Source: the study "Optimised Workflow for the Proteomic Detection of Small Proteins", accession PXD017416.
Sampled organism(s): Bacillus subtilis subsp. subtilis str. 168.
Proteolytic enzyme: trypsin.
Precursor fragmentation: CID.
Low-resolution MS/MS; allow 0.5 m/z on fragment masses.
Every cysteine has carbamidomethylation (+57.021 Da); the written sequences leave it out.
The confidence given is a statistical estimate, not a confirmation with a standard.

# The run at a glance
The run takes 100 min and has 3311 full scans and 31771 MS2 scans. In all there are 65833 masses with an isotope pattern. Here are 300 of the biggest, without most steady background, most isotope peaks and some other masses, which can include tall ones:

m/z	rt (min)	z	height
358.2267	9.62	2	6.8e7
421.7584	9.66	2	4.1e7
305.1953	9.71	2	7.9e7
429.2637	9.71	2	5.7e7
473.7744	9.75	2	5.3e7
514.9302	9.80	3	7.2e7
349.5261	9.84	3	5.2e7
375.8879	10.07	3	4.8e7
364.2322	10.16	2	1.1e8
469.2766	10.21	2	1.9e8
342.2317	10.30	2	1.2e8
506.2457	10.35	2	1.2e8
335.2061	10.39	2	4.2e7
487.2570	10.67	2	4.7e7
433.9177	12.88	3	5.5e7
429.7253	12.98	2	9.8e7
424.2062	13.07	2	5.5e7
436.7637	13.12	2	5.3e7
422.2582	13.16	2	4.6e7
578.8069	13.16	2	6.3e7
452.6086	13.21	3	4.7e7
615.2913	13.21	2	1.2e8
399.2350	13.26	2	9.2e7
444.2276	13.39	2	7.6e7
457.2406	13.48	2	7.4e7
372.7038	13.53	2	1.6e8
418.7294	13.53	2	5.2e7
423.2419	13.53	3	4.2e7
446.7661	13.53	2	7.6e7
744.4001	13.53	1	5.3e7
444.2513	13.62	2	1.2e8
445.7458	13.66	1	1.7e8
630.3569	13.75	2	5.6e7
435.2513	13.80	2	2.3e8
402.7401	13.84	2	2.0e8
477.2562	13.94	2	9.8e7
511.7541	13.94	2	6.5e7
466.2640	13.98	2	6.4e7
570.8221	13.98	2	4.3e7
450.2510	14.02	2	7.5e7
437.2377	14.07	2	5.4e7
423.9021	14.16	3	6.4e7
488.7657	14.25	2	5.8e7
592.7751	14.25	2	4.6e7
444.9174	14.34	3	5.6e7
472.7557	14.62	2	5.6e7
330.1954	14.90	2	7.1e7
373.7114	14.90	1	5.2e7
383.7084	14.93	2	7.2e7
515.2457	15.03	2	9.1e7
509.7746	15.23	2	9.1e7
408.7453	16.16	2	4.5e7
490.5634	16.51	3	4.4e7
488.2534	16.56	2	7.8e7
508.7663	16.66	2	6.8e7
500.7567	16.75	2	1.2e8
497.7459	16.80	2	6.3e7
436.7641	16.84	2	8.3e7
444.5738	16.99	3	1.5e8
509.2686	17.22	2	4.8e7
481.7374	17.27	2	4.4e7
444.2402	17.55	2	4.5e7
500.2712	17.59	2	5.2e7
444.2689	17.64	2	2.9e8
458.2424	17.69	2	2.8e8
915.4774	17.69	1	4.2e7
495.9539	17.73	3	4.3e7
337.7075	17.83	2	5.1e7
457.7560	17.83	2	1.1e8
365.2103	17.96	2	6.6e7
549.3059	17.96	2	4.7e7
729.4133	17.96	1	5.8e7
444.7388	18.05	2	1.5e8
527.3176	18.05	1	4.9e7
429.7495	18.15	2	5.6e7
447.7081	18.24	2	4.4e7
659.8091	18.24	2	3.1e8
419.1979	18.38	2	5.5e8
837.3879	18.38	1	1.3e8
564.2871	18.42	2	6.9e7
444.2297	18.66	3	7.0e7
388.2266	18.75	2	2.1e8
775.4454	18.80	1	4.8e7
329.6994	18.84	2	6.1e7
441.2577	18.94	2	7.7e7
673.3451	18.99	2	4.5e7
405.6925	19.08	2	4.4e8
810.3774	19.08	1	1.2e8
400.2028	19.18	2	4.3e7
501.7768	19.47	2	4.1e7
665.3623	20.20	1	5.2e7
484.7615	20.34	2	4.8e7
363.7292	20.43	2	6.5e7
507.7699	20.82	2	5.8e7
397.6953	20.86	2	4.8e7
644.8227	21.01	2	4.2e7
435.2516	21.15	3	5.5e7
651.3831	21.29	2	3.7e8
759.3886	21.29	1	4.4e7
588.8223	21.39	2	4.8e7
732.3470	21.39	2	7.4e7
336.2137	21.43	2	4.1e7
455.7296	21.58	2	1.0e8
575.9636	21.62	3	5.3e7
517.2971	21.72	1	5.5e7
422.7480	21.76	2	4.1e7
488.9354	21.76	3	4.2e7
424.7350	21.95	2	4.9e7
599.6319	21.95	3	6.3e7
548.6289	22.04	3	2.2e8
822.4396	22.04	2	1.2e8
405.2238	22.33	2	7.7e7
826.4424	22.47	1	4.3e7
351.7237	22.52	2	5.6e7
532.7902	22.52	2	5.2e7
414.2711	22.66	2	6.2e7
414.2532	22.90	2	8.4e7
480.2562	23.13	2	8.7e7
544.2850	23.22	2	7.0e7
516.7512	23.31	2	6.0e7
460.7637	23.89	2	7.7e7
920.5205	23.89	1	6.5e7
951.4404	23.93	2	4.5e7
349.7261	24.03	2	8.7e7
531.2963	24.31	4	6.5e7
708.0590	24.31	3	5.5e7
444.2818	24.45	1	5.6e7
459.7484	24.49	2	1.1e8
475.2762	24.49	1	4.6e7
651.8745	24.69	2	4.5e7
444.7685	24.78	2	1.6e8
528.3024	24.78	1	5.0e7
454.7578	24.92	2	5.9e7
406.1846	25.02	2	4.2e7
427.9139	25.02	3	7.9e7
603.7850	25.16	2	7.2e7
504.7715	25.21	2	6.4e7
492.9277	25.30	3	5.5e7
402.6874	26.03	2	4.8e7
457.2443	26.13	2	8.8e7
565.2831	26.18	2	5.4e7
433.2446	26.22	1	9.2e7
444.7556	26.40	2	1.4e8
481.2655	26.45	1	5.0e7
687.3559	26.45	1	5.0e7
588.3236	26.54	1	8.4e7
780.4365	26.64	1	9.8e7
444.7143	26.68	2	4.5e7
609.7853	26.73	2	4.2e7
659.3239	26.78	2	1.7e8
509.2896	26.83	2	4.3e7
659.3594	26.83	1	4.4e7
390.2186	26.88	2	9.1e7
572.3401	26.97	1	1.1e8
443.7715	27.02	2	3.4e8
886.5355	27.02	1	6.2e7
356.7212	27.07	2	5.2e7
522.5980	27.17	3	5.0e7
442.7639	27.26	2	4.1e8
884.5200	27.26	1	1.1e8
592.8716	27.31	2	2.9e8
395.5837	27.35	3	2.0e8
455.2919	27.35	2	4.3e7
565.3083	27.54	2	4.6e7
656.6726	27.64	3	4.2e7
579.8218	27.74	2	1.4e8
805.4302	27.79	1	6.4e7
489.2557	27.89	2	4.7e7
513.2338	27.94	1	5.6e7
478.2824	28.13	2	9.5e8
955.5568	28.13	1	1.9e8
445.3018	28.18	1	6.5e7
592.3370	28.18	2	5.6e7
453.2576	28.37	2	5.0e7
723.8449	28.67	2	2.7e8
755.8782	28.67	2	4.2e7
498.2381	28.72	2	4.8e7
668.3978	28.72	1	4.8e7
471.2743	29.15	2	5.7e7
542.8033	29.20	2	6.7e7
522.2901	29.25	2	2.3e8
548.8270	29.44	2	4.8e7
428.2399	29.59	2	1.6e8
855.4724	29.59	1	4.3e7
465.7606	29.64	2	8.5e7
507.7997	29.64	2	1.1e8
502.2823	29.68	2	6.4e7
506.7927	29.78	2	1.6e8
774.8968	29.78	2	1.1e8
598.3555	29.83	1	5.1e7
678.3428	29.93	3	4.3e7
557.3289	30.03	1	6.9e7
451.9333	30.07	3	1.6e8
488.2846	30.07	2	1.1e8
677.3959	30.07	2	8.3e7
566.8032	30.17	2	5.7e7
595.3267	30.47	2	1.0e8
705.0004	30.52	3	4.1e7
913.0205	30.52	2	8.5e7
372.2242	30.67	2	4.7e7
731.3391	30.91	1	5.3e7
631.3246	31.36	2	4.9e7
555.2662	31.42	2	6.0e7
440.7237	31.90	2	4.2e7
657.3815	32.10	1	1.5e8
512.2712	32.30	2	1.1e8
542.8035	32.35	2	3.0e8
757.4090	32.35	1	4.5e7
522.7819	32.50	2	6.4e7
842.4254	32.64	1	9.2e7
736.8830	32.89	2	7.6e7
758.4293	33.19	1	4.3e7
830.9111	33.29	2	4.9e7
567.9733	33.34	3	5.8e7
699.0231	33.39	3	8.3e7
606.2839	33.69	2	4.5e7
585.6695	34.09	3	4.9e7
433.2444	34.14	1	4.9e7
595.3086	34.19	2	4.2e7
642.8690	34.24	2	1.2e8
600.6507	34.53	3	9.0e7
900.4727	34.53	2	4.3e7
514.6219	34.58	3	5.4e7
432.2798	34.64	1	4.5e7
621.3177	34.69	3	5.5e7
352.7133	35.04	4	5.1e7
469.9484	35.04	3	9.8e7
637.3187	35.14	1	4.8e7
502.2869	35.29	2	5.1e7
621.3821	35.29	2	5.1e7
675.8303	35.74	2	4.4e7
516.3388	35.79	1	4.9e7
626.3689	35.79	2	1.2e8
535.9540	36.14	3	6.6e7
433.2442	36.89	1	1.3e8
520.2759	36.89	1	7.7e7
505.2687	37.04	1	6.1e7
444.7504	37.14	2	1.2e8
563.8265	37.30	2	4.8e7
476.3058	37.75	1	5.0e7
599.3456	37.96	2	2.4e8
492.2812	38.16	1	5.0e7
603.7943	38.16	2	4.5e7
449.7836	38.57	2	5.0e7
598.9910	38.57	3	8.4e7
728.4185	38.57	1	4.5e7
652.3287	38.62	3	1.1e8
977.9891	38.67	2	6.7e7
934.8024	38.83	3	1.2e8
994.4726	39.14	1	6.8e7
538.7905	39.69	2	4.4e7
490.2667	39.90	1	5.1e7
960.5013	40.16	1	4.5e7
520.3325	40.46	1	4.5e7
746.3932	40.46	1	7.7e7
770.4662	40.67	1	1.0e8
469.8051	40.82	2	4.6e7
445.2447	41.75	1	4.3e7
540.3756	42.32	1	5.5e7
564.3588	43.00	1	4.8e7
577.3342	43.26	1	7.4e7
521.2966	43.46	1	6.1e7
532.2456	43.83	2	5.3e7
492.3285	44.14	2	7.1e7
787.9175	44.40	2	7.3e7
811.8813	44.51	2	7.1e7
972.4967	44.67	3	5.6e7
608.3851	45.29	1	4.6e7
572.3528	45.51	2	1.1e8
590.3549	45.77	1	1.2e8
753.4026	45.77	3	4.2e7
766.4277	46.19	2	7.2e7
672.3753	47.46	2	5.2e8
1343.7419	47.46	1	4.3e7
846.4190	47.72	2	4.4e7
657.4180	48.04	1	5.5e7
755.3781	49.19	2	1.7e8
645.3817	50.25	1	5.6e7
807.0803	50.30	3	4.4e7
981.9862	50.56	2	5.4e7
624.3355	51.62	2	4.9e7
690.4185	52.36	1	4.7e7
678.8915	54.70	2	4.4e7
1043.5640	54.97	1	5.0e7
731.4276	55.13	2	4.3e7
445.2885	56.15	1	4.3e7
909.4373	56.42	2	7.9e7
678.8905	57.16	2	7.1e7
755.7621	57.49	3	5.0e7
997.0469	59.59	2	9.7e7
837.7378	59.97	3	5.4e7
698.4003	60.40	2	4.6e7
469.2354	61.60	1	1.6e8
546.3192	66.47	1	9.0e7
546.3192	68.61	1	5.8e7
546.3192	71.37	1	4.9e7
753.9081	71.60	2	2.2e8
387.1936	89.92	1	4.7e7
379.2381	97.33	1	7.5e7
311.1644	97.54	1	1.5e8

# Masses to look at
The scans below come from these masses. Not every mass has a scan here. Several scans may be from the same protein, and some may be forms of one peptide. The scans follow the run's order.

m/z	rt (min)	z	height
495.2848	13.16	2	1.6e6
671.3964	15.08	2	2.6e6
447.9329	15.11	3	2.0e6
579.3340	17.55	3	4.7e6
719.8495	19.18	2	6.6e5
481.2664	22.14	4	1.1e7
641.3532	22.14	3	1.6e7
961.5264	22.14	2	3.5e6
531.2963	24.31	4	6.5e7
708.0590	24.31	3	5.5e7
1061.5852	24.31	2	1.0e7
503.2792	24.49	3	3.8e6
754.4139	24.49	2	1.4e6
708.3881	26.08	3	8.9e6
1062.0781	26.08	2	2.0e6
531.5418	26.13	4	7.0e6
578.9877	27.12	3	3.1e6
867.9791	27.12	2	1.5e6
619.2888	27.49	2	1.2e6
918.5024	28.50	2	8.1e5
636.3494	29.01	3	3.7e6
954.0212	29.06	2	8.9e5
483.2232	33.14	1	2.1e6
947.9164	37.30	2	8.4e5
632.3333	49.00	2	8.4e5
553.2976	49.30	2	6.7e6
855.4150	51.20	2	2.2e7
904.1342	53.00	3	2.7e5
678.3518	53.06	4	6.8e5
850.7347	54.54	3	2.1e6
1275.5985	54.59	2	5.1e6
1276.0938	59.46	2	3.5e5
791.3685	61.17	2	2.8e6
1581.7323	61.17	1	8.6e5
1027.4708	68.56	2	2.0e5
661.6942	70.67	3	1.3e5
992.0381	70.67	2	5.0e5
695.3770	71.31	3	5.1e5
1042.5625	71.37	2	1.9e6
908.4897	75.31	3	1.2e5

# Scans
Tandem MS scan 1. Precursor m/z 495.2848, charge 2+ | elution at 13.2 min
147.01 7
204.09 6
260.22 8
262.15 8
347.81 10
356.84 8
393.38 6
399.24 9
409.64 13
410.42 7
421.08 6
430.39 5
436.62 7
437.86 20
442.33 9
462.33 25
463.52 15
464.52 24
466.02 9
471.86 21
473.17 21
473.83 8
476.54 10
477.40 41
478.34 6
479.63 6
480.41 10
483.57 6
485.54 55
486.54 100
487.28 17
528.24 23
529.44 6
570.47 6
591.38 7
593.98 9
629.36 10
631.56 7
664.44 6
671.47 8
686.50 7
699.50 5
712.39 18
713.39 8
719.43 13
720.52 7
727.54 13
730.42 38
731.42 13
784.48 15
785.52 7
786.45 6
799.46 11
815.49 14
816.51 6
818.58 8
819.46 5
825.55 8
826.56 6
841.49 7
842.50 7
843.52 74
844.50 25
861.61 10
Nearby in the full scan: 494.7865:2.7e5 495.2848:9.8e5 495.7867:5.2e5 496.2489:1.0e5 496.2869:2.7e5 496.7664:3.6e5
Hits:
- RLEETTLK, probability 0.99
From: General stress protein A (gspA, P25148)
Matched peaks: y1 = 147.01, y2 = 260.22, b3 = 399.24, y4 = 462.33, parent-18^2 = 486.54, b4 = 528.24, b4 isotope = 529.44, y5 = 591.38, b5 = 629.36, b6-18 = 712.39, b6 = 730.42, b6 isotope = 731.42, y7-18 or a7 = 815.49, b7-18 = 825.55, b7 = 843.52, b7 isotope = 844.50

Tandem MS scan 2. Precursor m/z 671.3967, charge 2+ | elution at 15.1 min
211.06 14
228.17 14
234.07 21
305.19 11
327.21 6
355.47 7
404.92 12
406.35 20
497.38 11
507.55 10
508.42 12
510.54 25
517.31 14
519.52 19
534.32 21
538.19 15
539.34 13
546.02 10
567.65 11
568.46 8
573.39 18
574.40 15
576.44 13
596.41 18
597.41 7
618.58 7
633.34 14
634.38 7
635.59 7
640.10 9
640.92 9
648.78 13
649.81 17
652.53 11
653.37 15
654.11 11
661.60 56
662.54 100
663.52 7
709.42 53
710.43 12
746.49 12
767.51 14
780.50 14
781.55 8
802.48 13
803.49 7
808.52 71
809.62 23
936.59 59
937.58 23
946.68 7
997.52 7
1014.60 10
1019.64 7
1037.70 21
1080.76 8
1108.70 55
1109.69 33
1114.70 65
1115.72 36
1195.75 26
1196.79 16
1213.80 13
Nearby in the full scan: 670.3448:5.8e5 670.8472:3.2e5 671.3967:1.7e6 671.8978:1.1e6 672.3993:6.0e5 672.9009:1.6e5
Hits:
- ARPATVLVQTASK, probability 0.99
From: Phosphocarrier protein HPr (ptsH, P08877)
Matched peaks: b2 = 228.17, y2 = 234.07, y3 = 305.19, b7^2 = 355.47, b8^2 = 404.92, y4 = 406.35, b5 = 497.38, y5-17 = 517.31, b10^2 = 519.52, y5 = 534.32, b6 = 596.41, b6 isotope = 597.41, y6 = 633.34, y6 isotope = 634.38, parent-18^2 = 662.54, b7 = 709.42, b7 isotope = 710.43, y7 = 746.49, b8 = 808.52, b8 isotope = 809.62, b9 = 936.59, b9 isotope = 937.58, y9 = 946.68, b10-18 = 1019.64, b10 = 1037.70, a11 = 1080.76, b11 = 1108.70, b11 isotope = 1109.69, y11 = 1114.70, y11 isotope = 1115.72, b12 = 1195.75, b12 isotope = 1196.79

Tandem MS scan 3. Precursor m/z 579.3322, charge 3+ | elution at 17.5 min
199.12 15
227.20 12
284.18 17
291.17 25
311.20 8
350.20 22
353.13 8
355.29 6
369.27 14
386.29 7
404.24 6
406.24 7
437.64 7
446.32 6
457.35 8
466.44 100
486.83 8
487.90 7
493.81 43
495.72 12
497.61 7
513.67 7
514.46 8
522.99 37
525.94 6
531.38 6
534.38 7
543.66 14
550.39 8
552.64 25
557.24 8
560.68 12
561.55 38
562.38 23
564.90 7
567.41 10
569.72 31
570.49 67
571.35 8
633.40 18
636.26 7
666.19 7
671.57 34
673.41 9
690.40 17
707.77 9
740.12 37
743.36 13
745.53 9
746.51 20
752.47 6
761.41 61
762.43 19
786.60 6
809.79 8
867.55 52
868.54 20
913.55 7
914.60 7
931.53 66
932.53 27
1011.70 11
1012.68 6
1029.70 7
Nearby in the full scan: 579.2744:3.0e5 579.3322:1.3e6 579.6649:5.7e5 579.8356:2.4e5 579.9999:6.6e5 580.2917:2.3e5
Relative to scan 2, the neutral mass is about 394.20 Da heavier. Shared peaks include that scan's y4, y5, y6 and y7. Shifted by that mass, divided by the ion's charge: scan 2's b7^2 to 552.64 (b11^2 here).
Hits:
- SGIHARPATVLVQTASK, probability 0.99
From: Phosphocarrier protein HPr (ptsH, P08877)
Matched peaks: y4 = 406.24, b9^2 = 446.32, b5 = 466.44, b10-18^2 = 486.83, y14^3 = 493.81, y5 = 534.38, b11^2 = 552.64, y6 = 633.40, y12^2 = 636.26, b13^2 = 666.19, y13^2 = 671.57, y14^2 = 740.12, y7 = 746.51, b16-18^2 = 786.60

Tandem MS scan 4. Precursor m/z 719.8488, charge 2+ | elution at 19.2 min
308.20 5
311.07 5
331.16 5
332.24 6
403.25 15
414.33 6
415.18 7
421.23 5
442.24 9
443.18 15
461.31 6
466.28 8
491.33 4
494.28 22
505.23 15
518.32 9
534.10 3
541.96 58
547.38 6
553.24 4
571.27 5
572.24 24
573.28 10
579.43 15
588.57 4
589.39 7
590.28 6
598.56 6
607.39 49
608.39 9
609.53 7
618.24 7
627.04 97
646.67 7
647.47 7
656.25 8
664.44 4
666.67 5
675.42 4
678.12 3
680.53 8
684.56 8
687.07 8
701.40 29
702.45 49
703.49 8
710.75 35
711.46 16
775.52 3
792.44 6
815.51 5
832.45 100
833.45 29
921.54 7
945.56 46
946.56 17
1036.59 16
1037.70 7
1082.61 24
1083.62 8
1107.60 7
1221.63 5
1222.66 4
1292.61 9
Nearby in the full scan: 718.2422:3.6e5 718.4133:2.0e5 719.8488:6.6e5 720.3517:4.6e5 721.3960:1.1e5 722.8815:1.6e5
Hits:
- ADGIHIGQEDANAK, probability 0.99
From: Thiamine-phosphate synthase (thiE, P39594)
Matched peaks: y3 = 332.24, y4 = 403.25, a5 = 466.28, b5 = 494.28, y5 = 518.32, y10^2 = 541.96, a6 = 579.43, b6-18 = 589.39, y11^2 = 598.56, b6 = 607.39, b6 isotope = 608.39, y12^2 = 627.04, b7 = 664.44, y13^2 = 684.56, parent-18^2 = 710.75, b8 = 792.44, y8-17 = 815.51, y8 = 832.45, y8 isotope = 833.45, b9 = 921.54, y9 = 945.56, y9 isotope = 946.56, b10 = 1036.59, b10 isotope = 1037.70, y10 = 1082.61, y10 isotope = 1083.62, b11 = 1107.60, b12 = 1221.63, b12 isotope = 1222.66, b13 = 1292.61

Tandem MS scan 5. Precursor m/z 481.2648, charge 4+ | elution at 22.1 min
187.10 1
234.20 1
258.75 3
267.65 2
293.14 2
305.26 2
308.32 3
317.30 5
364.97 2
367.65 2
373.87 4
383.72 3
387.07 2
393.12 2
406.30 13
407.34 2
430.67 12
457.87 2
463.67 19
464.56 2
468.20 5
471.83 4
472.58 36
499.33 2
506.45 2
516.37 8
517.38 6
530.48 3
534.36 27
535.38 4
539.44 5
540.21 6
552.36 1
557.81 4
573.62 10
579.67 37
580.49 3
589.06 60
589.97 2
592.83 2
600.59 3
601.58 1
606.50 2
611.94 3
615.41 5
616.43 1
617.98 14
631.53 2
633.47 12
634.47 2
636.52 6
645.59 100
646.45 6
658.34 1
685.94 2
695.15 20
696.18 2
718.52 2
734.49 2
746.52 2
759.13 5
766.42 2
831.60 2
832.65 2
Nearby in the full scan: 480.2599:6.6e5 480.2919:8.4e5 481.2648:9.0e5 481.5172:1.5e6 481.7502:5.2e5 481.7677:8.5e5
Against scan 3, this peptide measures about 186.06 Da heavier. Recurring here: scan 3's y4, y5, y6 and y7. Moved by the same mass, divided by the ion's charge: scan 3's b9^2 to 539.44 (b11^2 here), b11^2 to 645.59 (b13^2 here), b13^2 to 759.13 (b15^2 here).
Hits:
- ADSGIHARPATVLVQTASK, probability 0.99
From: Phosphocarrier protein HPr (ptsH, P08877)
Matched peaks: y3 = 305.26, y4 = 406.30, y4 isotope = 407.34, b13^3 = 430.67, b14^3 = 463.67, y5-18 = 516.37, y5 = 534.36, y5 isotope = 535.38, b11^2 = 539.44, y17-18^3 = 573.62, y17^3 = 579.67, b12^2 = 589.06, y6-18 = 615.41, y6-18 isotope = 616.43, y18^3 = 617.98, y6 = 633.47, y6 isotope = 634.47, b13^2 = 645.59, b14^2 = 695.15, y7 = 746.52, b15^2 = 759.13

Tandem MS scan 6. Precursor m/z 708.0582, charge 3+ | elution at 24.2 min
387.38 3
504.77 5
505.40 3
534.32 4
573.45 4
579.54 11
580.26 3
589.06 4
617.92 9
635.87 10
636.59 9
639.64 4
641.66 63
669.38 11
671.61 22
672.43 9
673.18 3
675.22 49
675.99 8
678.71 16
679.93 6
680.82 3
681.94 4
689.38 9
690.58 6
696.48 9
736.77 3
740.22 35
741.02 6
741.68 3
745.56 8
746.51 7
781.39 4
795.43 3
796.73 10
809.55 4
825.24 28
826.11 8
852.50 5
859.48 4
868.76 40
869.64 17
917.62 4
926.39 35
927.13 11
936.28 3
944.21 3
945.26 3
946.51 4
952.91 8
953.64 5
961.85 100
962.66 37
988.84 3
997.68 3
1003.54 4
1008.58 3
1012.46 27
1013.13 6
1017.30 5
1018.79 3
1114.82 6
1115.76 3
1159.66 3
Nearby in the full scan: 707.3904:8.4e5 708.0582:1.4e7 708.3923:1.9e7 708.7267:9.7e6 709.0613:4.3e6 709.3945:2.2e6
Against scan 5, the neutral mass is about 200.12 Da heavier. The peaks in common include scan 5's y5, y17^3 and y18^3. Shifted by that mass, divided by the ion's charge: scan 5's b13^2 to 745.56 (b15^2 here), y7 to 946.51 (y9 here).
Hits:
- VTADSGIHARPATVLVQTASK, probability 0.99
From: Phosphocarrier protein HPr (ptsH, P08877)
Matched peaks: b10^2 = 504.77, y5 = 534.32, y17^3 = 579.54, b12^2 = 589.06, y18^3 = 617.92, y12^2 = 635.87, y19^3 = 641.66, y13^2 = 671.61, y20^3 = 675.22, y14^2 = 740.22, b15^2 = 745.56, b8 = 781.39, y15^2 = 796.73, y16^2 = 825.24, b9 = 852.50, y17^2 = 868.76, y18^2 = 926.39, y9 = 946.51, y19^2 = 961.85, b10 = 1008.58, y20^2 = 1012.46, y11 = 1114.82, y11 isotope = 1115.76

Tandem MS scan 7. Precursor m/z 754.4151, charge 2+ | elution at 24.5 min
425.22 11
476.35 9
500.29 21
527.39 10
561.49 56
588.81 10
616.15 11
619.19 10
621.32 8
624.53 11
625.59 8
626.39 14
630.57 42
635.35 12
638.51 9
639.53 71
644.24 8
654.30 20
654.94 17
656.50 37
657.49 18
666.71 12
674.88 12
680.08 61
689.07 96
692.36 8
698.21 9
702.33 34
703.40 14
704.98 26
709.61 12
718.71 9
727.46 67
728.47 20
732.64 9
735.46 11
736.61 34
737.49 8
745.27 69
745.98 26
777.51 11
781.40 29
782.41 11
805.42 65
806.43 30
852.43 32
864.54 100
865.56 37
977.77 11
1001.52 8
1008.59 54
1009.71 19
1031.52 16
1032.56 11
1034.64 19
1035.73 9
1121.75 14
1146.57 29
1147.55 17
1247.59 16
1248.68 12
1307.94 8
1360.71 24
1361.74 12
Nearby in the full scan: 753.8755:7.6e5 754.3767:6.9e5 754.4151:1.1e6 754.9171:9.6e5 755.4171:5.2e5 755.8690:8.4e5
Against scan 6, this peptide measures about 614.34 Da lighter. The peaks in common include that scan's b8, b9 and b10. Shifted by that mass, divided by the ion's charge: that scan's y11 to 500.29 (y5 here), y17^2 to 561.49 (y11^2 here), y20^2 to 704.98 (y14^2 here).
Hits:
- VTADSGIHARPATVL, probability 0.99
From: Phosphocarrier protein HPr (ptsH, P08877)
Matched peaks: y5 = 500.29, y11^2 = 561.49, b7-18 = 626.39, b13^2 = 639.53, b7 = 644.24, y6 = 656.50, y6 isotope = 657.49, b14^2 = 689.07, y14^2 = 704.98, y7 = 727.46, y7 isotope = 728.47, parent-18^2 = 745.27, b8 = 781.40, b8 isotope = 782.41, b9 = 852.43, y8 = 864.54, y8 isotope = 865.56, b10 = 1008.59, b10 isotope = 1009.71, y10 = 1034.64, y10 isotope = 1035.73, y11 = 1121.75

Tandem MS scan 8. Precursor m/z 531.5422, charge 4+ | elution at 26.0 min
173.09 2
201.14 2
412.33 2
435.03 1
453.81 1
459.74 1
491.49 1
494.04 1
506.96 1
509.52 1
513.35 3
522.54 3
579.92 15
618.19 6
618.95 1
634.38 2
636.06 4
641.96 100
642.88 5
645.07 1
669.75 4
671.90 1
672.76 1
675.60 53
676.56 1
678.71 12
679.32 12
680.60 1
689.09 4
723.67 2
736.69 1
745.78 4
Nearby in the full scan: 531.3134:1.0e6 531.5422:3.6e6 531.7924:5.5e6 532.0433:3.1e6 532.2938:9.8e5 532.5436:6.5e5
Compared with scan 6, this peptide measures about 0.99 Da heavier. The peaks in common include scan 6's b15^2, y18^3, y19^3 and y20^3.
Hits:
- VTADSGIHARPATVLVQ[Deamidated]TASK, probability 0.75
- VTADSGIHAR[Deamidated]PATVLVQTASK, probability 0.10
- other, probability 0.15
The site of the modification is ambiguous.
From: Phosphocarrier protein HPr (ptsH, P08877)
Matched peaks for the first candidate: b2 = 201.14, b6-18 = 513.35, b12-18^2 or y17^3 = 579.92, y18^3 = 618.19, y6 = 634.38, y19^3 = 641.96, y20^3 = 675.60, b14^2 = 689.09, b15^2 = 745.78

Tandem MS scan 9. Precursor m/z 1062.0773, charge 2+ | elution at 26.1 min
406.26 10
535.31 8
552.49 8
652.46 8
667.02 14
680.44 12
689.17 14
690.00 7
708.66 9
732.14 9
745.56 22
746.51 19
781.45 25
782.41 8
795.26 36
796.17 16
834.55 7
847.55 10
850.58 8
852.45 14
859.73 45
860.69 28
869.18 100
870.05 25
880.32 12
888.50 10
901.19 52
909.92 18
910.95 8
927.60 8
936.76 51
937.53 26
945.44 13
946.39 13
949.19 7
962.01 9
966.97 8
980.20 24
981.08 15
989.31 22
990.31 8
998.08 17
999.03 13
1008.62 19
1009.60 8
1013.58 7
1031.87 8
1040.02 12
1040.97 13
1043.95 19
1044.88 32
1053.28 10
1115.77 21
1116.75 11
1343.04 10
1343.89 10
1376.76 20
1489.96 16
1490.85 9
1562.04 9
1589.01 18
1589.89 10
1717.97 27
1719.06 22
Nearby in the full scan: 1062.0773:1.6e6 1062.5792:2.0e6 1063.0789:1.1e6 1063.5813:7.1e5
Against scan 6, this peptide measures about 0.99 Da heavier. Shared peaks include scan 6's b8, b9, b10, b15^2, y17^2 and y19^2.
Hits:
- VTADSGIHARPATVLVQ[Deamidated]TASK, probability 0.85
- other, probability 0.15
From: Phosphocarrier protein HPr (ptsH, P08877)
Matched peaks: y4 = 406.26, y5 = 535.31, b14^2 = 689.17, b15^2 = 745.56, b8 = 781.45, b8 isotope = 782.41, b16^2 = 795.26, b9-18 = 834.55, b9 = 852.45, b17^2 = 859.73, y17^2 = 869.18, b18-18^2 = 901.19, b19-18^2 = 936.76, y19^2 = 962.01, b20^2 = 989.31, b10 = 1008.62, b10 isotope = 1009.60, parent-18^2 = 1053.28, y11 = 1115.77, y11 isotope = 1116.75, b14 = 1376.76, b15 = 1489.96, b15 isotope = 1490.85, b16 = 1589.01, b16 isotope = 1589.89, b17 = 1717.97

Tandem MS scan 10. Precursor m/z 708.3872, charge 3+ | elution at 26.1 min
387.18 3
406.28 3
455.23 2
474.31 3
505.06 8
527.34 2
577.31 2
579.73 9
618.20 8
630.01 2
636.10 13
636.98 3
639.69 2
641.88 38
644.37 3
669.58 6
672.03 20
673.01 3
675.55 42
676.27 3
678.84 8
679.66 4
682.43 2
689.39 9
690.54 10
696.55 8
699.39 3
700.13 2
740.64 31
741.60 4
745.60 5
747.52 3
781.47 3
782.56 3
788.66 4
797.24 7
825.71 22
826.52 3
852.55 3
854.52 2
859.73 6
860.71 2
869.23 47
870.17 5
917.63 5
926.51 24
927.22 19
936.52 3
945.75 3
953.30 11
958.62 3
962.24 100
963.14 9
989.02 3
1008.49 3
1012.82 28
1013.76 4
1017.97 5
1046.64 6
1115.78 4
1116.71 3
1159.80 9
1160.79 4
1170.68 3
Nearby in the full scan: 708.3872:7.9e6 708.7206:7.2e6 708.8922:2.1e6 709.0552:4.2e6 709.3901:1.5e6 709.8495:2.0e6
Same neutral mass as scan 9, at another charge and at about the same time. Recurring here: scan 9's b8, b9, b10, b15^2, b20^2, y4, y17^2 and y19^2.
Hits:
- VTADSGIHARPATVLVQ[Deamidated]TASK, probability 0.85
- other, probability 0.15
From: Phosphocarrier protein HPr (ptsH, P08877)
Matched peaks: b4 = 387.18, y4 = 406.28, y17^3 or b12-18^2 = 579.73, y19^3 = 641.88, b7 = 644.37, y13^2 = 672.03, y20^3 = 675.55, y14^2 = 740.64, b15^2 = 745.60, y7 = 747.52, b8 = 781.47, y16^2 = 825.71, b9 = 852.55, y17^2 = 869.23, y18^2 = 926.51, y19-18^2 = 953.30, y19^2 = 962.24, b20^2 = 989.02, b10 = 1008.49, y20^2 = 1012.82

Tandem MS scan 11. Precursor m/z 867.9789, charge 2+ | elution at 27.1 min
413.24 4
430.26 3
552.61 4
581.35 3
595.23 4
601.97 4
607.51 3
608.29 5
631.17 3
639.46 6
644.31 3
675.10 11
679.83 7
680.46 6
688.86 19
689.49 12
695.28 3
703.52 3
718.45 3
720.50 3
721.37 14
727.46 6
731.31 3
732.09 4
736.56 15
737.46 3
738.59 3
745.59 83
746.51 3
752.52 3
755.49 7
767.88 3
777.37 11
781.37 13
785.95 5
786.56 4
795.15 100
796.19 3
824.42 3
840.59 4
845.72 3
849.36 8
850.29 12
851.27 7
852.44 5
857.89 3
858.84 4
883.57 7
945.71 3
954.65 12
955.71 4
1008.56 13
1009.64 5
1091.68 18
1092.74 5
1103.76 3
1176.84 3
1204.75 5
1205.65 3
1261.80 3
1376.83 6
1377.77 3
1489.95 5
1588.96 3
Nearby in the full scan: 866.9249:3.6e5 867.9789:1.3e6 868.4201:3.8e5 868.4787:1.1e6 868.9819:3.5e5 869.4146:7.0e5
Relative to scan 7, this peptide measures about 227.13 Da heavier. The peaks in common include that scan's b7, b8, b9, b10 and b14^2. Shifted by that mass: scan 7's y5 to 727.46 (y7 here), y6 to 883.57 (y8 here), y7 to 954.65 (y9 here), y8 to 1091.68 (y10 here), y10 to 1261.80 (y12 here).
Hits:
- VTADSGIHARPATVLVQ, probability 0.99
From: Phosphocarrier protein HPr (ptsH, P08877)
Matched peaks: b7 = 644.31, y13^2 = 675.10, b14^2 = 688.86, y7 = 727.46, b15-18^2 = 736.56, b15^2 = 745.59, b8 = 781.37, b16^2 = 795.15, a9 = 824.42, b9 = 852.44, y8 = 883.57, y9 = 954.65, y9 isotope = 955.71, b10 = 1008.56, b10 isotope = 1009.64, y10 = 1091.68, y10 isotope = 1092.74, y11 = 1204.75, y11 isotope = 1205.65, y12 = 1261.80, b14 = 1376.83, b14 isotope = 1377.77, b15 = 1489.95, b16 = 1588.96

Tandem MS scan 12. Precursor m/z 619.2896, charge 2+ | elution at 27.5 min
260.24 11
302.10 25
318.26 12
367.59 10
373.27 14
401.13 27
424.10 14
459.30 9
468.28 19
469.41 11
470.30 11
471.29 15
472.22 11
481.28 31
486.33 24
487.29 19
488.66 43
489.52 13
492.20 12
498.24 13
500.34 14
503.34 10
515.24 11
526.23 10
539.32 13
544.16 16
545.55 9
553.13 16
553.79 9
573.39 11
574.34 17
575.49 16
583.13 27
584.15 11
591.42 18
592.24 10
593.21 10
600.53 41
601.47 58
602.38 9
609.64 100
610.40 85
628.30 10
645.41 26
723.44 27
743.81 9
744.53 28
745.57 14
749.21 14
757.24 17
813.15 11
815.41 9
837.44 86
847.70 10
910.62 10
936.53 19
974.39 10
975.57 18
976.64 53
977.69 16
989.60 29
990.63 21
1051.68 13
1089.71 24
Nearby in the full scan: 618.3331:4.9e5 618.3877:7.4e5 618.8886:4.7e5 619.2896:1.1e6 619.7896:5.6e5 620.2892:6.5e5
Hits:
- DADVNLEYNGK, probability 0.99
From: Phosphocarrier protein HPr (ptsH, P08877)
Matched peaks: b3 = 302.10, y3 = 318.26, a4 = 373.27, b4 = 401.13, y4 = 481.28, b5-17 = 498.24, b5 = 515.24, b6 = 628.30, y6 = 723.44, y7 = 837.44, y8 = 936.53, y9 = 1051.68

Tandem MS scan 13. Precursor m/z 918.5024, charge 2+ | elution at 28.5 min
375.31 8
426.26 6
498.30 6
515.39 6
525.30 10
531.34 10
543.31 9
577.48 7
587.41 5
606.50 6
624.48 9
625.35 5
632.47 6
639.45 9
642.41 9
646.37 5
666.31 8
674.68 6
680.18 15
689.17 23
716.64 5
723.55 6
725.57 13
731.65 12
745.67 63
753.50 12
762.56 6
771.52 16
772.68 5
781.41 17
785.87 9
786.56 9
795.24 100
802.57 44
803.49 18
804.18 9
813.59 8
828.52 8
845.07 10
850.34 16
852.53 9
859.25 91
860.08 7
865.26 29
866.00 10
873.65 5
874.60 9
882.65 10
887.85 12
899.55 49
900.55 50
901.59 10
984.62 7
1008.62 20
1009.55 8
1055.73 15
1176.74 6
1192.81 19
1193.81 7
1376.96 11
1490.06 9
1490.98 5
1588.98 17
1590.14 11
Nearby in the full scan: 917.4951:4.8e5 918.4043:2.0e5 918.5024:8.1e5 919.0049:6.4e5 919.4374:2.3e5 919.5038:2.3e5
Against scan 11, this peptide measures about 101.05 Da heavier. Shared peaks include scan 11's b8, b9, b10, b14, b14^2, b15^2, b16 and b16^2. Shifted by that mass, divided by the ion's charge: that scan's y7 to 828.52 (y8 here), y8 to 984.62 (y9 here), y9 to 1055.73 (y10 here), y10 to 1192.81 (y11 here), y13^2 to 725.57 (y14^2 here).
Hits:
- VTADSGIHARPATVLVQT, probability 0.99
From: Phosphocarrier protein HPr (ptsH, P08877)
Matched peaks: b6 = 531.34, b13^2 = 639.45, y6-18 = 642.41, b14^2 = 689.17, y14-18^2 = 716.64, y14^2 = 725.57, y7 = 731.65, b15^2 = 745.67, a8 = 753.50, b8 = 781.41, b16^2 = 795.24, y8 = 828.52, b9 = 852.53, b17^2 = 859.25, y9 = 984.62, b10 = 1008.62, b10 isotope = 1009.55, y10 = 1055.73, b12 = 1176.74, y11 = 1192.81, y11 isotope = 1193.81, b14 = 1376.96, b16 = 1588.98, b16 isotope = 1590.14

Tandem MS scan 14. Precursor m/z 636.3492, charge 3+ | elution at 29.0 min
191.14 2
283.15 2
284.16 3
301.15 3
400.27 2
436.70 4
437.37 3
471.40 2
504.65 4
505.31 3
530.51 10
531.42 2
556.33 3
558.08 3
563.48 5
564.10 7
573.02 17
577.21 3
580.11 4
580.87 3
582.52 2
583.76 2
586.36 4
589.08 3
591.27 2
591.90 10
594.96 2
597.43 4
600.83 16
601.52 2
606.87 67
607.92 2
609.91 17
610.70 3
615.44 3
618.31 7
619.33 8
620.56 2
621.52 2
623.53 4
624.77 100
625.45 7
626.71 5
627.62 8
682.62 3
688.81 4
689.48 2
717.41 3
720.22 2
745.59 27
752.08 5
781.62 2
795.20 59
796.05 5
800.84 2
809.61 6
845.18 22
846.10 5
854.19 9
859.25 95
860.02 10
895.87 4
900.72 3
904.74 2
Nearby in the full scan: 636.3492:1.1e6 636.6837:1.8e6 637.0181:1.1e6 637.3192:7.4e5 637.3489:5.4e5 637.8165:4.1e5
Relative to scan 13, this peptide measures about 71.04 Da heavier. Recurring here: scan 13's b15^2, b16^2 and b17^2.
Hits:
- VTADSGIHARPATVLVQTA, probability 0.99
From: Phosphocarrier protein HPr (ptsH, P08877)
Matched peaks: y2 = 191.14, y3-18 = 301.15, y4-18 = 400.27, b16^3 = 530.51, b17^3 = 573.02, b18-18^3 = 600.83, b18^3 = 606.87, y14^2 = 717.41, b15^2 = 745.59, b16^2 = 795.20, y17-18^2 = 845.18, y17^2 = 854.19, b17^2 = 859.25

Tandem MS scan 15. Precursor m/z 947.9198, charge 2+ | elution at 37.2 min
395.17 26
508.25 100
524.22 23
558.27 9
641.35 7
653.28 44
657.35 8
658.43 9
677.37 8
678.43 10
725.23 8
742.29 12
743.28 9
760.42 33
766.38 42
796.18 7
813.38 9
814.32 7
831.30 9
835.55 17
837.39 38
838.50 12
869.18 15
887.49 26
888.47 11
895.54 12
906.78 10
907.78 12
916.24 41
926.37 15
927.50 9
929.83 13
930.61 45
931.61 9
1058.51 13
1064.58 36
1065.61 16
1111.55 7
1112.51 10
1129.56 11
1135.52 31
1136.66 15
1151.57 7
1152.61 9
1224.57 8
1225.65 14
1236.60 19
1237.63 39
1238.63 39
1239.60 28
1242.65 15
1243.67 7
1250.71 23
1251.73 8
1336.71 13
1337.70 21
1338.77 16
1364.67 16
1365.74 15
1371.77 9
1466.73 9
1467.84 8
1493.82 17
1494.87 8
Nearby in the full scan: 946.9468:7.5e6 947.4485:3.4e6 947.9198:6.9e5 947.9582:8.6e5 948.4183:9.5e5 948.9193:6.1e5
Hits:
- ASGADENDALNALEETM[Oxidation]K, probability 0.99
From: Phosphocarrier protein HPr (ptsH, P08877)
Matched peaks: y3 = 395.17, y4 = 524.22, y5 = 653.28, b8-18 = 742.29, b8 = 760.42, y6 = 766.38, b9-18 = 813.38, b9 = 831.30, y7 = 837.39, y7 isotope = 838.50, y16^2 = 869.18, b10-18 = 926.37, b10-18 isotope = 927.50, b11 = 1058.51, y9 = 1064.58, y9 isotope = 1065.61, b12-18 = 1111.55, b12-17 = 1112.51, b12 = 1129.56, y10 = 1135.52, y10 isotope = 1136.66, b13-18 = 1224.57, b13-17 = 1225.65, b13 = 1242.65, b13 isotope = 1243.67, y11 = 1250.71, y11 isotope = 1251.73, y12 = 1364.67, y12 isotope = 1365.74, b14 = 1371.77, y13 = 1493.82, y13 isotope = 1494.87

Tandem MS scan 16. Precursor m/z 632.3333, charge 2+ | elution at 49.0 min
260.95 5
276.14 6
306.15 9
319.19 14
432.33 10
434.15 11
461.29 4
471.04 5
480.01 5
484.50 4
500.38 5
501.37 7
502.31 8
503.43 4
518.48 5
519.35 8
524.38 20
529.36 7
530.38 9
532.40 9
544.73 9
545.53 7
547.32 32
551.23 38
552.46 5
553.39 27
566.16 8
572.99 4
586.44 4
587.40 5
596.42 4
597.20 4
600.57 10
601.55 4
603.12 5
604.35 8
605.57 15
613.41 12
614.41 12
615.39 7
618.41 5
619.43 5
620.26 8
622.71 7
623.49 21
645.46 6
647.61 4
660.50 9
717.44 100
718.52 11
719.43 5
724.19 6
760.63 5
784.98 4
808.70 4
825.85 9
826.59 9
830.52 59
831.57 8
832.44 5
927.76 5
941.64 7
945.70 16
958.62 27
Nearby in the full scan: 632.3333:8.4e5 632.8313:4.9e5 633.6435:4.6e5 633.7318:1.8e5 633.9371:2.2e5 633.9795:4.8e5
Hits:
- TGFQLGDLIGDK, probability 0.99
From: Small ribosomal subunit protein bS1 homolog (ypfD, P38494)
Matched peaks: b3 = 306.15, y3 = 319.19, y4 = 432.33, b4 = 434.15, a5 = 519.35, b5-18 = 529.36, b5-17 = 530.38, b5 = 547.32, y10^2 = 553.39, b6-18 = 586.44, b6-17 = 587.40, b6 = 604.35, parent-18^2 = 623.49, y6 = 660.50, y7 = 717.44, y7 isotope = 718.52, b7 = 719.43, y8 = 830.52, y8 isotope = 831.57, b9 = 945.70, y9 = 958.62

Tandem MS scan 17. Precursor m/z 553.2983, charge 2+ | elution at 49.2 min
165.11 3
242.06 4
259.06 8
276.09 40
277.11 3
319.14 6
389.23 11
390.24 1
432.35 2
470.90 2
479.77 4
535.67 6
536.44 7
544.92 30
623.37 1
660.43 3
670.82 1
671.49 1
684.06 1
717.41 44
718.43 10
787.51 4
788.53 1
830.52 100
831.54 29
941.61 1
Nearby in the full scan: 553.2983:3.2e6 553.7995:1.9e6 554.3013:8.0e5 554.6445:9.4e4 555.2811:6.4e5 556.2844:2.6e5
Compared with scan 16, this peptide measures about 158.07 Da lighter. Shared peaks include that scan's y3, y4, y6, y7 and y8. Moved by the same mass: scan 16's b4 to 276.09 (b2 here), b5 to 389.23 (b3 here), b9 to 787.51 (b7 here).
Hits:
- FQLGDLIGDK, probability 0.99
From: Small ribosomal subunit protein bS1 homolog (ypfD, P38494)
Matched peaks: b2-17 = 259.06, b2 = 276.09, y3 = 319.14, b3 = 389.23, b3 isotope = 390.24, y4 = 432.35, y9-18^2 = 470.90, y9^2 = 479.77, y6 = 660.43, y7 = 717.41, y7 isotope = 718.43, b7 = 787.51, b7 isotope = 788.53, y8 = 830.52, y8 isotope = 831.54

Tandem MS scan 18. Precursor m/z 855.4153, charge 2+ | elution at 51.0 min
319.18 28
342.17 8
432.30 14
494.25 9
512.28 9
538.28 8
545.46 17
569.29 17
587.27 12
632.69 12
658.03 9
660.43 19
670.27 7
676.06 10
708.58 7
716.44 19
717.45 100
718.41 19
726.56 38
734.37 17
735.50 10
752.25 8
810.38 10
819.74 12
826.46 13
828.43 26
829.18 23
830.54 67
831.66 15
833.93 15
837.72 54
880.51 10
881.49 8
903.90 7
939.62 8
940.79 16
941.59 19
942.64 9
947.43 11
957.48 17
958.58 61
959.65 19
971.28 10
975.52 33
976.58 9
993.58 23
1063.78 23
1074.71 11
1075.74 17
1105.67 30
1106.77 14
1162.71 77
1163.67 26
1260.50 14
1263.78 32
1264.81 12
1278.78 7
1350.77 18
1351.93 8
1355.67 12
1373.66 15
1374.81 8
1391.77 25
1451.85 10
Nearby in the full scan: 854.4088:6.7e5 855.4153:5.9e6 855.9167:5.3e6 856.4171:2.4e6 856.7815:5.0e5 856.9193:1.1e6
Compared with scan 16, this peptide measures about 446.16 Da heavier. Shared peaks include that scan's y3, y4, y6, y7, y8 and y9. Moved by the same mass: that scan's b3 to 752.25 (b7 here), b4 to 880.51 (b8 here), b5 to 993.58 (b9 here), b9 to 1391.77 (b13 here).
Hits:
- EETSTGFQLGDLIGDK, probability 0.99
From: Small ribosomal subunit protein bS1 homolog (ypfD, P38494)
Matched peaks: y3 = 319.18, b3-18 = 342.17, y4 = 432.30, y5 = 545.46, b6-18 = 587.27, y12^2 = 632.69, y6 = 660.43, y13^2 = 676.06, y7 = 717.45, y7 isotope = 718.41, y14^2 = 726.56, b7-18 = 734.37, b7-18 isotope = 735.50, b7 = 752.25, y8 = 830.54, y8 isotope = 831.66, b8 = 880.51, y9-17 = 941.59, y9-17 isotope = 942.64, y9 = 958.58, y9 isotope = 959.65, b9-18 = 975.52, b9-18 isotope = 976.58, b9 = 993.58, y10 = 1105.67, y10 isotope = 1106.77, y11 = 1162.71, y11 isotope = 1163.67, y12 = 1263.78, y12 isotope = 1264.81, b12 = 1278.78, y13 = 1350.77, y13 isotope = 1351.93, b13-18 = 1373.66, b13 = 1391.77, y14 = 1451.85

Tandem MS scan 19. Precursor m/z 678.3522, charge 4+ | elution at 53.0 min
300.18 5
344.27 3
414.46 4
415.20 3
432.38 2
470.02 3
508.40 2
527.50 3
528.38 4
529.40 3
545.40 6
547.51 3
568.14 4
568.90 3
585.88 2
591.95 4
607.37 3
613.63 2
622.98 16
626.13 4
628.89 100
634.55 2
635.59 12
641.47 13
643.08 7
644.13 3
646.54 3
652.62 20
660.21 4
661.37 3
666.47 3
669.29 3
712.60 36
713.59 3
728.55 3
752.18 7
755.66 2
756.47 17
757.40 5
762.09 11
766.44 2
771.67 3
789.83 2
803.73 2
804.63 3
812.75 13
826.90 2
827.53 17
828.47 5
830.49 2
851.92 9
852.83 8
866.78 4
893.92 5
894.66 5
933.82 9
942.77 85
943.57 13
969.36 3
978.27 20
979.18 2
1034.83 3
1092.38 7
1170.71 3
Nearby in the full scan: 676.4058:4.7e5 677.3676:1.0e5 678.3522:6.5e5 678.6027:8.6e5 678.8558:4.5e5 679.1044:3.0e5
Hits:
- LWDLDIAPYTVAAVEDAGQHERLK, probability 0.99
From: General stress protein A (gspA, P25148)
Matched peaks: b2 = 300.18, b3 = 415.20, y4 = 545.40, y17-18^3 or y17-17^3 = 622.98, y17^3 = 628.89, y11^2 = 641.47, y18^3 = 652.62, y13^2 = 712.60, b6 = 756.47, b6 isotope = 757.40, y14^2 = 762.09, y15^2 = 812.75, b7 = 827.53, b7 isotope = 828.47, y16^2 = 893.92, y17-18^2 = 933.82, y17^2 = 942.77, y18^2 = 978.27, y19^2 = 1034.83, b10-18 = 1170.71

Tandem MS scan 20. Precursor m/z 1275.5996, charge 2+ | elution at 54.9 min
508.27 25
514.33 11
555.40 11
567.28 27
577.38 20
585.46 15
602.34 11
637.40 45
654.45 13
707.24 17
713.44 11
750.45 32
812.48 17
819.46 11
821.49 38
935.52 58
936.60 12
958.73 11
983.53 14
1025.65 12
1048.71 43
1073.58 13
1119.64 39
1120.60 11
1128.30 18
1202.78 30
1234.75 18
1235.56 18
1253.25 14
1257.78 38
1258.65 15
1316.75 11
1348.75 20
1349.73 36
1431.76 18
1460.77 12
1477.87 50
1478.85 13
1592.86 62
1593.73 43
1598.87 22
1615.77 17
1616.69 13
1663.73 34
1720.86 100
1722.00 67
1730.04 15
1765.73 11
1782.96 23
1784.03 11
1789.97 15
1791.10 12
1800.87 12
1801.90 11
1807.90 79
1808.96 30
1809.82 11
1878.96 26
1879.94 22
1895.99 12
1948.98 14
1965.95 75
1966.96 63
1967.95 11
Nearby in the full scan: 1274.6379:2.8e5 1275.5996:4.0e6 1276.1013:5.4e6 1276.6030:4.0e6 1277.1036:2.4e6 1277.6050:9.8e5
Hits:
- GAEITISASGADENDALNALEETMK, probability 0.99
From: Phosphocarrier protein HPr (ptsH, P08877)
Matched peaks: y4 = 508.27, b6 = 585.46, y5 = 637.40, b7-18 = 654.45, y6 = 750.45, b9-18 = 812.48, y7 = 821.49, y8 = 935.52, y8 isotope = 936.60, y19^2 = 983.53, y9 = 1048.71, b12 = 1073.58, y10 = 1119.64, y10 isotope = 1120.60, b13 or y23-18^2 = 1202.78, y11 = 1234.75, b14 = 1316.75, y12 = 1348.75, b15 = 1431.76, y13-17 = 1460.77, y13 = 1477.87, y13 isotope = 1478.85, y14 = 1592.86, y14 isotope = 1593.73, b17-17 = 1598.87, b17 = 1615.77, b17 isotope = 1616.69, y15 = 1663.73, y16 = 1720.86, y16 isotope = 1722.00, b19-18 = 1782.96, b19-18 isotope = 1784.03, y17-18 = 1789.97, y17-18 isotope = 1791.10, b19 = 1800.87, b19 isotope = 1801.90, y17 = 1807.90, y17 isotope = 1808.96, y18 = 1878.96, y18 isotope = 1879.94, b20-18 = 1895.99, y19-17 = 1948.98, y19 = 1965.95, y19 isotope = 1966.96

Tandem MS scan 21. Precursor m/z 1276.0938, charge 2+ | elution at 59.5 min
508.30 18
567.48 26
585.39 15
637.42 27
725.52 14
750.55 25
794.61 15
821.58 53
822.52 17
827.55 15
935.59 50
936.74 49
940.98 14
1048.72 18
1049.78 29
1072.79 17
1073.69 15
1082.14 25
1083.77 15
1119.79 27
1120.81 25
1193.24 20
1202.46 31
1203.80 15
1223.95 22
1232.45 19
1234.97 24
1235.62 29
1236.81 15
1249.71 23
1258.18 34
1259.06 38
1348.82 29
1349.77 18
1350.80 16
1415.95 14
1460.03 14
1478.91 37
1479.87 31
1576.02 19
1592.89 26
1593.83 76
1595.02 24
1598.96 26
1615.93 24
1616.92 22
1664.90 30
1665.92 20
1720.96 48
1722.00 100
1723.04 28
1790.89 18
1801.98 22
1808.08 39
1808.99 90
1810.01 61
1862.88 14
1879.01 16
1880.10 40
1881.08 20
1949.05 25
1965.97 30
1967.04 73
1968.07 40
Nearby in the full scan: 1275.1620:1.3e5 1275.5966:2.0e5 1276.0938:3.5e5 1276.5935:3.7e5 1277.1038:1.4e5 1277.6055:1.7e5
Hits:
- GAEITISASGADENDALN[Deamidated]ALEETMK, probability 0.45
- GAEITISASGADEN[Deamidated]DALNALEETMK, probability 0.45
The site of the modification is ambiguous.
From: Phosphocarrier protein HPr (ptsH, P08877)
Matched peaks for the first candidate: y4 = 508.30, b6-18 = 567.48, b6 = 585.39, y5 = 637.42, b8-18 = 725.52, y6 = 750.55, y7 = 821.58, y7 isotope = 822.52, y9 = 1049.78, y11 = 1235.62, y11 isotope = 1236.81, y13 = 1478.91, y13 isotope = 1479.87, y14 = 1593.83, y14 isotope = 1595.02, b17-17 = 1598.96, b17 = 1615.93, b17 isotope = 1616.92, y15 = 1664.90, y15 isotope = 1665.92, y16 = 1722.00, y16 isotope = 1723.04, y17-18 = 1790.89, b19 = 1801.98, y17 = 1808.99, y17 isotope = 1810.01, y18-17 = 1862.88, y18 = 1880.10, y18 isotope = 1881.08, y19-18 = 1949.05, y19 = 1967.04, y19 isotope = 1968.07

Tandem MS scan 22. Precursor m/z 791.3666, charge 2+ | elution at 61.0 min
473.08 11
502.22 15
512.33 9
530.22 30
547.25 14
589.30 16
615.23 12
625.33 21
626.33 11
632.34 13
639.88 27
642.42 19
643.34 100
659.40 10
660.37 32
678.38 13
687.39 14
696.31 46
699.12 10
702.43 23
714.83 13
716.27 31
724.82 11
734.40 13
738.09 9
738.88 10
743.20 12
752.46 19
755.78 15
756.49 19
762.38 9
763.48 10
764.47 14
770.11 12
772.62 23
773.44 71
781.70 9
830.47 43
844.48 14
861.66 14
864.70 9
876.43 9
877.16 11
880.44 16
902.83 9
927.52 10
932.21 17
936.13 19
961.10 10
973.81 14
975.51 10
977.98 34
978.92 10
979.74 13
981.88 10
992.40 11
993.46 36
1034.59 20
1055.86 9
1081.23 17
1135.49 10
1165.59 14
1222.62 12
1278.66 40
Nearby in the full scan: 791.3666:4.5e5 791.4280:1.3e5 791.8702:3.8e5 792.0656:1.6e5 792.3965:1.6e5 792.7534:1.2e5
Compared with scan 18, the neutral mass is about 128.10 Da lighter. Shared peaks include scan 18's b7, b8, b9 and b12. Shifted by that mass: scan 18's y7 to 589.30 (y6 here), y8 to 702.43 (y7 here), y9 to 830.47 (y8 here), y11 to 1034.59 (y10 here), y12 to 1135.49 (y11 here).
Hits:
- EETSTGFQLGDLIGD, probability 0.99
From: Small ribosomal subunit protein bS1 homolog (ypfD, P38494)
Matched peaks: b5-18 = 530.22, y6 = 589.30, y7 = 702.43, b7-18 = 734.40, b7 = 752.46, y8 = 830.47, b8 = 880.44, b9-18 = 975.51, b9 = 993.46, y10 = 1034.59, y11 = 1135.49, b11 = 1165.59, y12 = 1222.62, b12 = 1278.66

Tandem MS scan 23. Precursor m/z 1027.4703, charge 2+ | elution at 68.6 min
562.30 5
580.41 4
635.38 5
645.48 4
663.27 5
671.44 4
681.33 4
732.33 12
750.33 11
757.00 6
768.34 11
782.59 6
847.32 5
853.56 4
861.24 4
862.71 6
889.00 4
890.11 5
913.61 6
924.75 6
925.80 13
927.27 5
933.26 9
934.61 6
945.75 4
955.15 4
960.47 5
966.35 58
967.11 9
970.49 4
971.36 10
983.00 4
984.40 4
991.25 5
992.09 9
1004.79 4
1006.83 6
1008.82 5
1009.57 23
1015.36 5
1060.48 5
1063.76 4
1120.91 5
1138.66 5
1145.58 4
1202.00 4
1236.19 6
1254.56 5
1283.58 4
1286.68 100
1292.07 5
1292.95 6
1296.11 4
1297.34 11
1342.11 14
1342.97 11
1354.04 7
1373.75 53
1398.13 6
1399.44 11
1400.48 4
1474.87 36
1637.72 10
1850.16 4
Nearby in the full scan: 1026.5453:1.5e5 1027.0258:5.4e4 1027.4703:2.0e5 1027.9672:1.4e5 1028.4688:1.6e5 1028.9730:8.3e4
Hits:
- ADETYTSPEDYFLDIFK, probability 0.99
From: H2HPP isomerase (bacB, P39639)
Matched peaks: b5-18 = 562.30, b5 = 580.41, y5 = 635.38, b6-18 = 663.27, b6 = 681.33, b7-18 = 750.33, b7 = 768.34, y6 = 782.59, b8-18 = 847.32, y15-18^2 = 925.80, y15^2 = 934.61, y7 = 945.75, y16^2 = 992.09, y8 = 1060.48, b11-18 = 1254.56, y10 = 1286.68, y11 = 1373.75, y12 = 1474.87, y13 = 1637.72

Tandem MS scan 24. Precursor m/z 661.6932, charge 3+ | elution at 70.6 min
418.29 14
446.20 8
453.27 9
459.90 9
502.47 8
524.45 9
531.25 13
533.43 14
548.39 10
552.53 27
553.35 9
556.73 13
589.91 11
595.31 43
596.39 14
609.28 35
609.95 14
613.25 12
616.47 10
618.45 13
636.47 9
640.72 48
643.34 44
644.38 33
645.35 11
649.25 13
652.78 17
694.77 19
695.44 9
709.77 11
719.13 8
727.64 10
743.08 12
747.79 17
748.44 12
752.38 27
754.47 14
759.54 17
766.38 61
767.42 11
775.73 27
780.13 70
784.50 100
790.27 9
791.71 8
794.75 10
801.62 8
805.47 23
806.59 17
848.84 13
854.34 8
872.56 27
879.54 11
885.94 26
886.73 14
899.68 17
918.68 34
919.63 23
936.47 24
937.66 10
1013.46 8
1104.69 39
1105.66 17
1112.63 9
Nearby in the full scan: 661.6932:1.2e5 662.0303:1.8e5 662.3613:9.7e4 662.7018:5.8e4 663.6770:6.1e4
Hits:
- IVGPEVPLIEGLVDEFEK, probability 0.90
From: Phosphoribosylamine--glycine ligase (purD, P12039)
Matched peaks: b9^2 = 459.90, b10^2 or y9-18^2 = 524.45, y9^2 = 533.43, y10^2 = 589.91, b6 = 595.31, b6 isotope = 596.39, b12^2 = 609.28, y5-18 = 649.25, y6 = 766.38, y6 isotope = 767.42, b8 = 805.47, y7 = 879.54, y16^2 = 885.94, b9 or b17^2 = 918.68, y8 = 936.47, y8 isotope = 937.66, b11 = 1104.69, b11 isotope = 1105.66

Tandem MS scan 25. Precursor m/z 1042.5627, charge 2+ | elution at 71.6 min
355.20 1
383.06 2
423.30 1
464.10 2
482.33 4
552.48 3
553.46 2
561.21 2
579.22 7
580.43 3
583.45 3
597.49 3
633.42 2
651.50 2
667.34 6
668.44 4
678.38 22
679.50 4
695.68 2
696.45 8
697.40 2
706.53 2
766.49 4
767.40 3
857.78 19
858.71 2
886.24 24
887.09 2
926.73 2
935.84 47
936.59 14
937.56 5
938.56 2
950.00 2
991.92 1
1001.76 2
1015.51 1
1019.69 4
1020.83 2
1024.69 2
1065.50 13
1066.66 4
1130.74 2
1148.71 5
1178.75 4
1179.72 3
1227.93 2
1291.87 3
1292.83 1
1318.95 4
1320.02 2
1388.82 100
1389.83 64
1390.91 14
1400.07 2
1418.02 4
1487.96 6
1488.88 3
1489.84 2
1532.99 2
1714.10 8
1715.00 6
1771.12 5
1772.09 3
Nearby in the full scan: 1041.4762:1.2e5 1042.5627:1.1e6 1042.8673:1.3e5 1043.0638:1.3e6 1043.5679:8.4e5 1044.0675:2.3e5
Compared with scan 24, this peptide measures about 101.05 Da heavier. The peaks in common include scan 24's y6 and y16^2. Shifted by that mass: that scan's b6 to 696.45 (b7 here).
Hits:
- TIVGPEVPLIEGLVDEFEK, probability 0.99
From: Phosphoribosylamine--glycine ligase (purD, P12039)
Matched peaks: y3 = 423.30, y4 = 552.48, b6 = 597.49, y5 = 667.34, b7-18 = 678.38, b7-18 isotope = 679.50, b7 = 696.45, b7 isotope = 697.40, y6 = 766.49, y15^2 = 857.78, y16^2 = 886.24, y17^2 = 935.84, b10-18 = 1001.76, b10 = 1019.69, b10 isotope = 1020.83, y9 = 1065.50, y9 isotope = 1066.66, b11-18 = 1130.74, b11 = 1148.71, y10 = 1178.75, y10 isotope = 1179.72, y11 = 1291.87, y11 isotope = 1292.83, b13 = 1318.95, b13 isotope = 1320.02, y12 = 1388.82, y12 isotope = 1389.83, b14 = 1418.02, y13 = 1487.96, y13 isotope = 1488.88, b15 = 1532.99, y15 = 1714.10, y15 isotope = 1715.00, y16 = 1771.12, y16 isotope = 1772.09

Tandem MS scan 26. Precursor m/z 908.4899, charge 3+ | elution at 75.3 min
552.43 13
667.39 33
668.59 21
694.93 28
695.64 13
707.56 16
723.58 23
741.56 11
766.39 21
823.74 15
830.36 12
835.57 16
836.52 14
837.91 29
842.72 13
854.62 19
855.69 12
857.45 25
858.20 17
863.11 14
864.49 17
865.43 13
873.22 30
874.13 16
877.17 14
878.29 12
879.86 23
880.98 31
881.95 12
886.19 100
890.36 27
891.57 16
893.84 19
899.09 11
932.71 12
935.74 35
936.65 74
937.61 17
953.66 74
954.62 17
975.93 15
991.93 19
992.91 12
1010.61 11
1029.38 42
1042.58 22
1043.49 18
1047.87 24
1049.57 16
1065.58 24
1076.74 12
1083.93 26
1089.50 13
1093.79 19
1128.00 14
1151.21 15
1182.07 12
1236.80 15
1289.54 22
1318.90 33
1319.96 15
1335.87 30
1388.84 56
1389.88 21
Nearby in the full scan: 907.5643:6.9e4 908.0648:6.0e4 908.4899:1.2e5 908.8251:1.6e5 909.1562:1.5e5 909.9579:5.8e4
Compared with scan 25, the neutral mass is about 639.34 Da heavier. Shared peaks include that scan's y4, y5, y6, y9, y12, y16^2 and y17^2. Moved by the same mass: scan 25's b6 to 1236.80 (b12 here), b7 to 1335.87 (b13 here).
Hits:
- QNQVGLTIVGPEVPLIEGLVDEFEK, probability 0.99
From: Phosphoribosylamine--glycine ligase (purD, P12039)
Matched peaks: y4 = 552.43, y5 = 667.39, y12^2 = 694.93, b7 = 741.56, y6 = 766.39, b16^2 = 830.36, b8 = 854.62, b8 isotope = 855.69, y16^2 = 886.19, y17^2 = 935.74, y8 = 936.65, y8 isotope = 937.61, b9 = 953.66, b9 isotope = 954.62, b10 = 1010.61, b20^2 = 1029.38, y19^2 = 1042.58, y9 = 1065.58, y21^2 = 1128.00, b22^2 = 1151.21, b12 = 1236.80, b24^2 or y24-18^2 = 1289.54, b13 = 1335.87, y12 = 1388.84, y12 isotope = 1389.88

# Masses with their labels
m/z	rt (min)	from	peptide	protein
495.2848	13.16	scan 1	RLEETTLK	gspA
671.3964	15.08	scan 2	ARPATVLVQTASK	ptsH
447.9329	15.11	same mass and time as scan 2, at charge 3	ARPATVLVQTASK	ptsH
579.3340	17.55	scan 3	SGIHARPATVLVQTASK	ptsH
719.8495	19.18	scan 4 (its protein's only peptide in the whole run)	ADGIHIGQEDANAK	thiE (rests on one peptide)
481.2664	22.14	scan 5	ADSGIHARPATVLVQTASK	ptsH
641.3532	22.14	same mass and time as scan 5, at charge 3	ADSGIHARPATVLVQTASK	ptsH
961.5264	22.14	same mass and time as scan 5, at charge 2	ADSGIHARPATVLVQTASK	ptsH
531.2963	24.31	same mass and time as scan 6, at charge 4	VTADSGIHARPATVLVQTASK	ptsH
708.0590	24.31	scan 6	VTADSGIHARPATVLVQTASK	ptsH
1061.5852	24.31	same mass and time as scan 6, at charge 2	VTADSGIHARPATVLVQTASK	ptsH
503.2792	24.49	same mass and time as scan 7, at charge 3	VTADSGIHARPATVL	ptsH
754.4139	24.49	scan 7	VTADSGIHARPATVL	ptsH
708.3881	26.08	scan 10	VTADSGIHARPATVLVQ[Deamidated]TASK	ptsH
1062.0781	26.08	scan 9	VTADSGIHARPATVLVQ[Deamidated]TASK	ptsH
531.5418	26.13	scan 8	VTADSGIHARPATVLVQ[Deamidated]TASK (site uncertain)	ptsH
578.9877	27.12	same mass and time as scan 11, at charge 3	VTADSGIHARPATVLVQ	ptsH
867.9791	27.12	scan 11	VTADSGIHARPATVLVQ	ptsH
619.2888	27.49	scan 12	DADVNLEYNGK	ptsH
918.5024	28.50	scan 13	VTADSGIHARPATVLVQT	ptsH
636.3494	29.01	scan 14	VTADSGIHARPATVLVQTA	ptsH
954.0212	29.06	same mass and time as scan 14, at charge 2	VTADSGIHARPATVLVQTA	ptsH
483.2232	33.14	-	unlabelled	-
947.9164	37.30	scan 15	ASGADENDALNALEETM[Oxidation]K	ptsH
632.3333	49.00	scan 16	TGFQLGDLIGDK	ypfD
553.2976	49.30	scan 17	FQLGDLIGDK	ypfD
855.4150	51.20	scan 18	EETSTGFQLGDLIGDK	ypfD
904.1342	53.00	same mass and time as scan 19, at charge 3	LWDLDIAPYTVAAVEDAGQHERLK	gspA
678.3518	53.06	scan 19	LWDLDIAPYTVAAVEDAGQHERLK	gspA
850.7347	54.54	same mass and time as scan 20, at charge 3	GAEITISASGADENDALNALEETMK	ptsH
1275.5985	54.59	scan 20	GAEITISASGADENDALNALEETMK	ptsH
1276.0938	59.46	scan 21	GAEITISASGADENDALN[Deamidated]ALEETMK (site uncertain)	ptsH
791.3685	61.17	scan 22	EETSTGFQLGDLIGD	ypfD
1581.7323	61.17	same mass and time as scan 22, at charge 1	EETSTGFQLGDLIGD	ypfD
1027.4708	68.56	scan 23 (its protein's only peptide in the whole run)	ADETYTSPEDYFLDIFK	bacB (rests on one peptide)
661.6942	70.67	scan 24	IVGPEVPLIEGLVDEFEK	purD
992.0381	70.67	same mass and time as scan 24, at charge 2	IVGPEVPLIEGLVDEFEK	purD
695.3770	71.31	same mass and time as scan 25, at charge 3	TIVGPEVPLIEGLVDEFEK	purD
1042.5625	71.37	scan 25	TIVGPEVPLIEGLVDEFEK	purD
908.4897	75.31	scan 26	QNQVGLTIVGPEVPLIEGLVDEFEK	purD

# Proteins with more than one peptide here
- Scans 1 and 19: 2 peptides of General stress protein A (gspA, P25148). These scans cover residues 54-61 and 123-146 of its 286 residues.
- Scans 2, 3, 5, 6, 7, 8, 9, 10, 11, 12, 13, 14, 15, 20 and 21: 11 peptides of Phosphocarrier protein HPr (ptsH, P08877). These scans cover residues 8-28, 30-40 and 58-82 of its 88 residues.
- Scans 16, 17, 18 and 22: 4 peptides of Small ribosomal subunit protein bS1 homolog (ypfD, P38494). These scans cover residues 362-377 of its 382 residues.
- Scans 24, 25 and 26: 3 peptides of Phosphoribosylamine--glycine ligase (purD, P12039). These scans cover residues 60-84 of its 422 residues.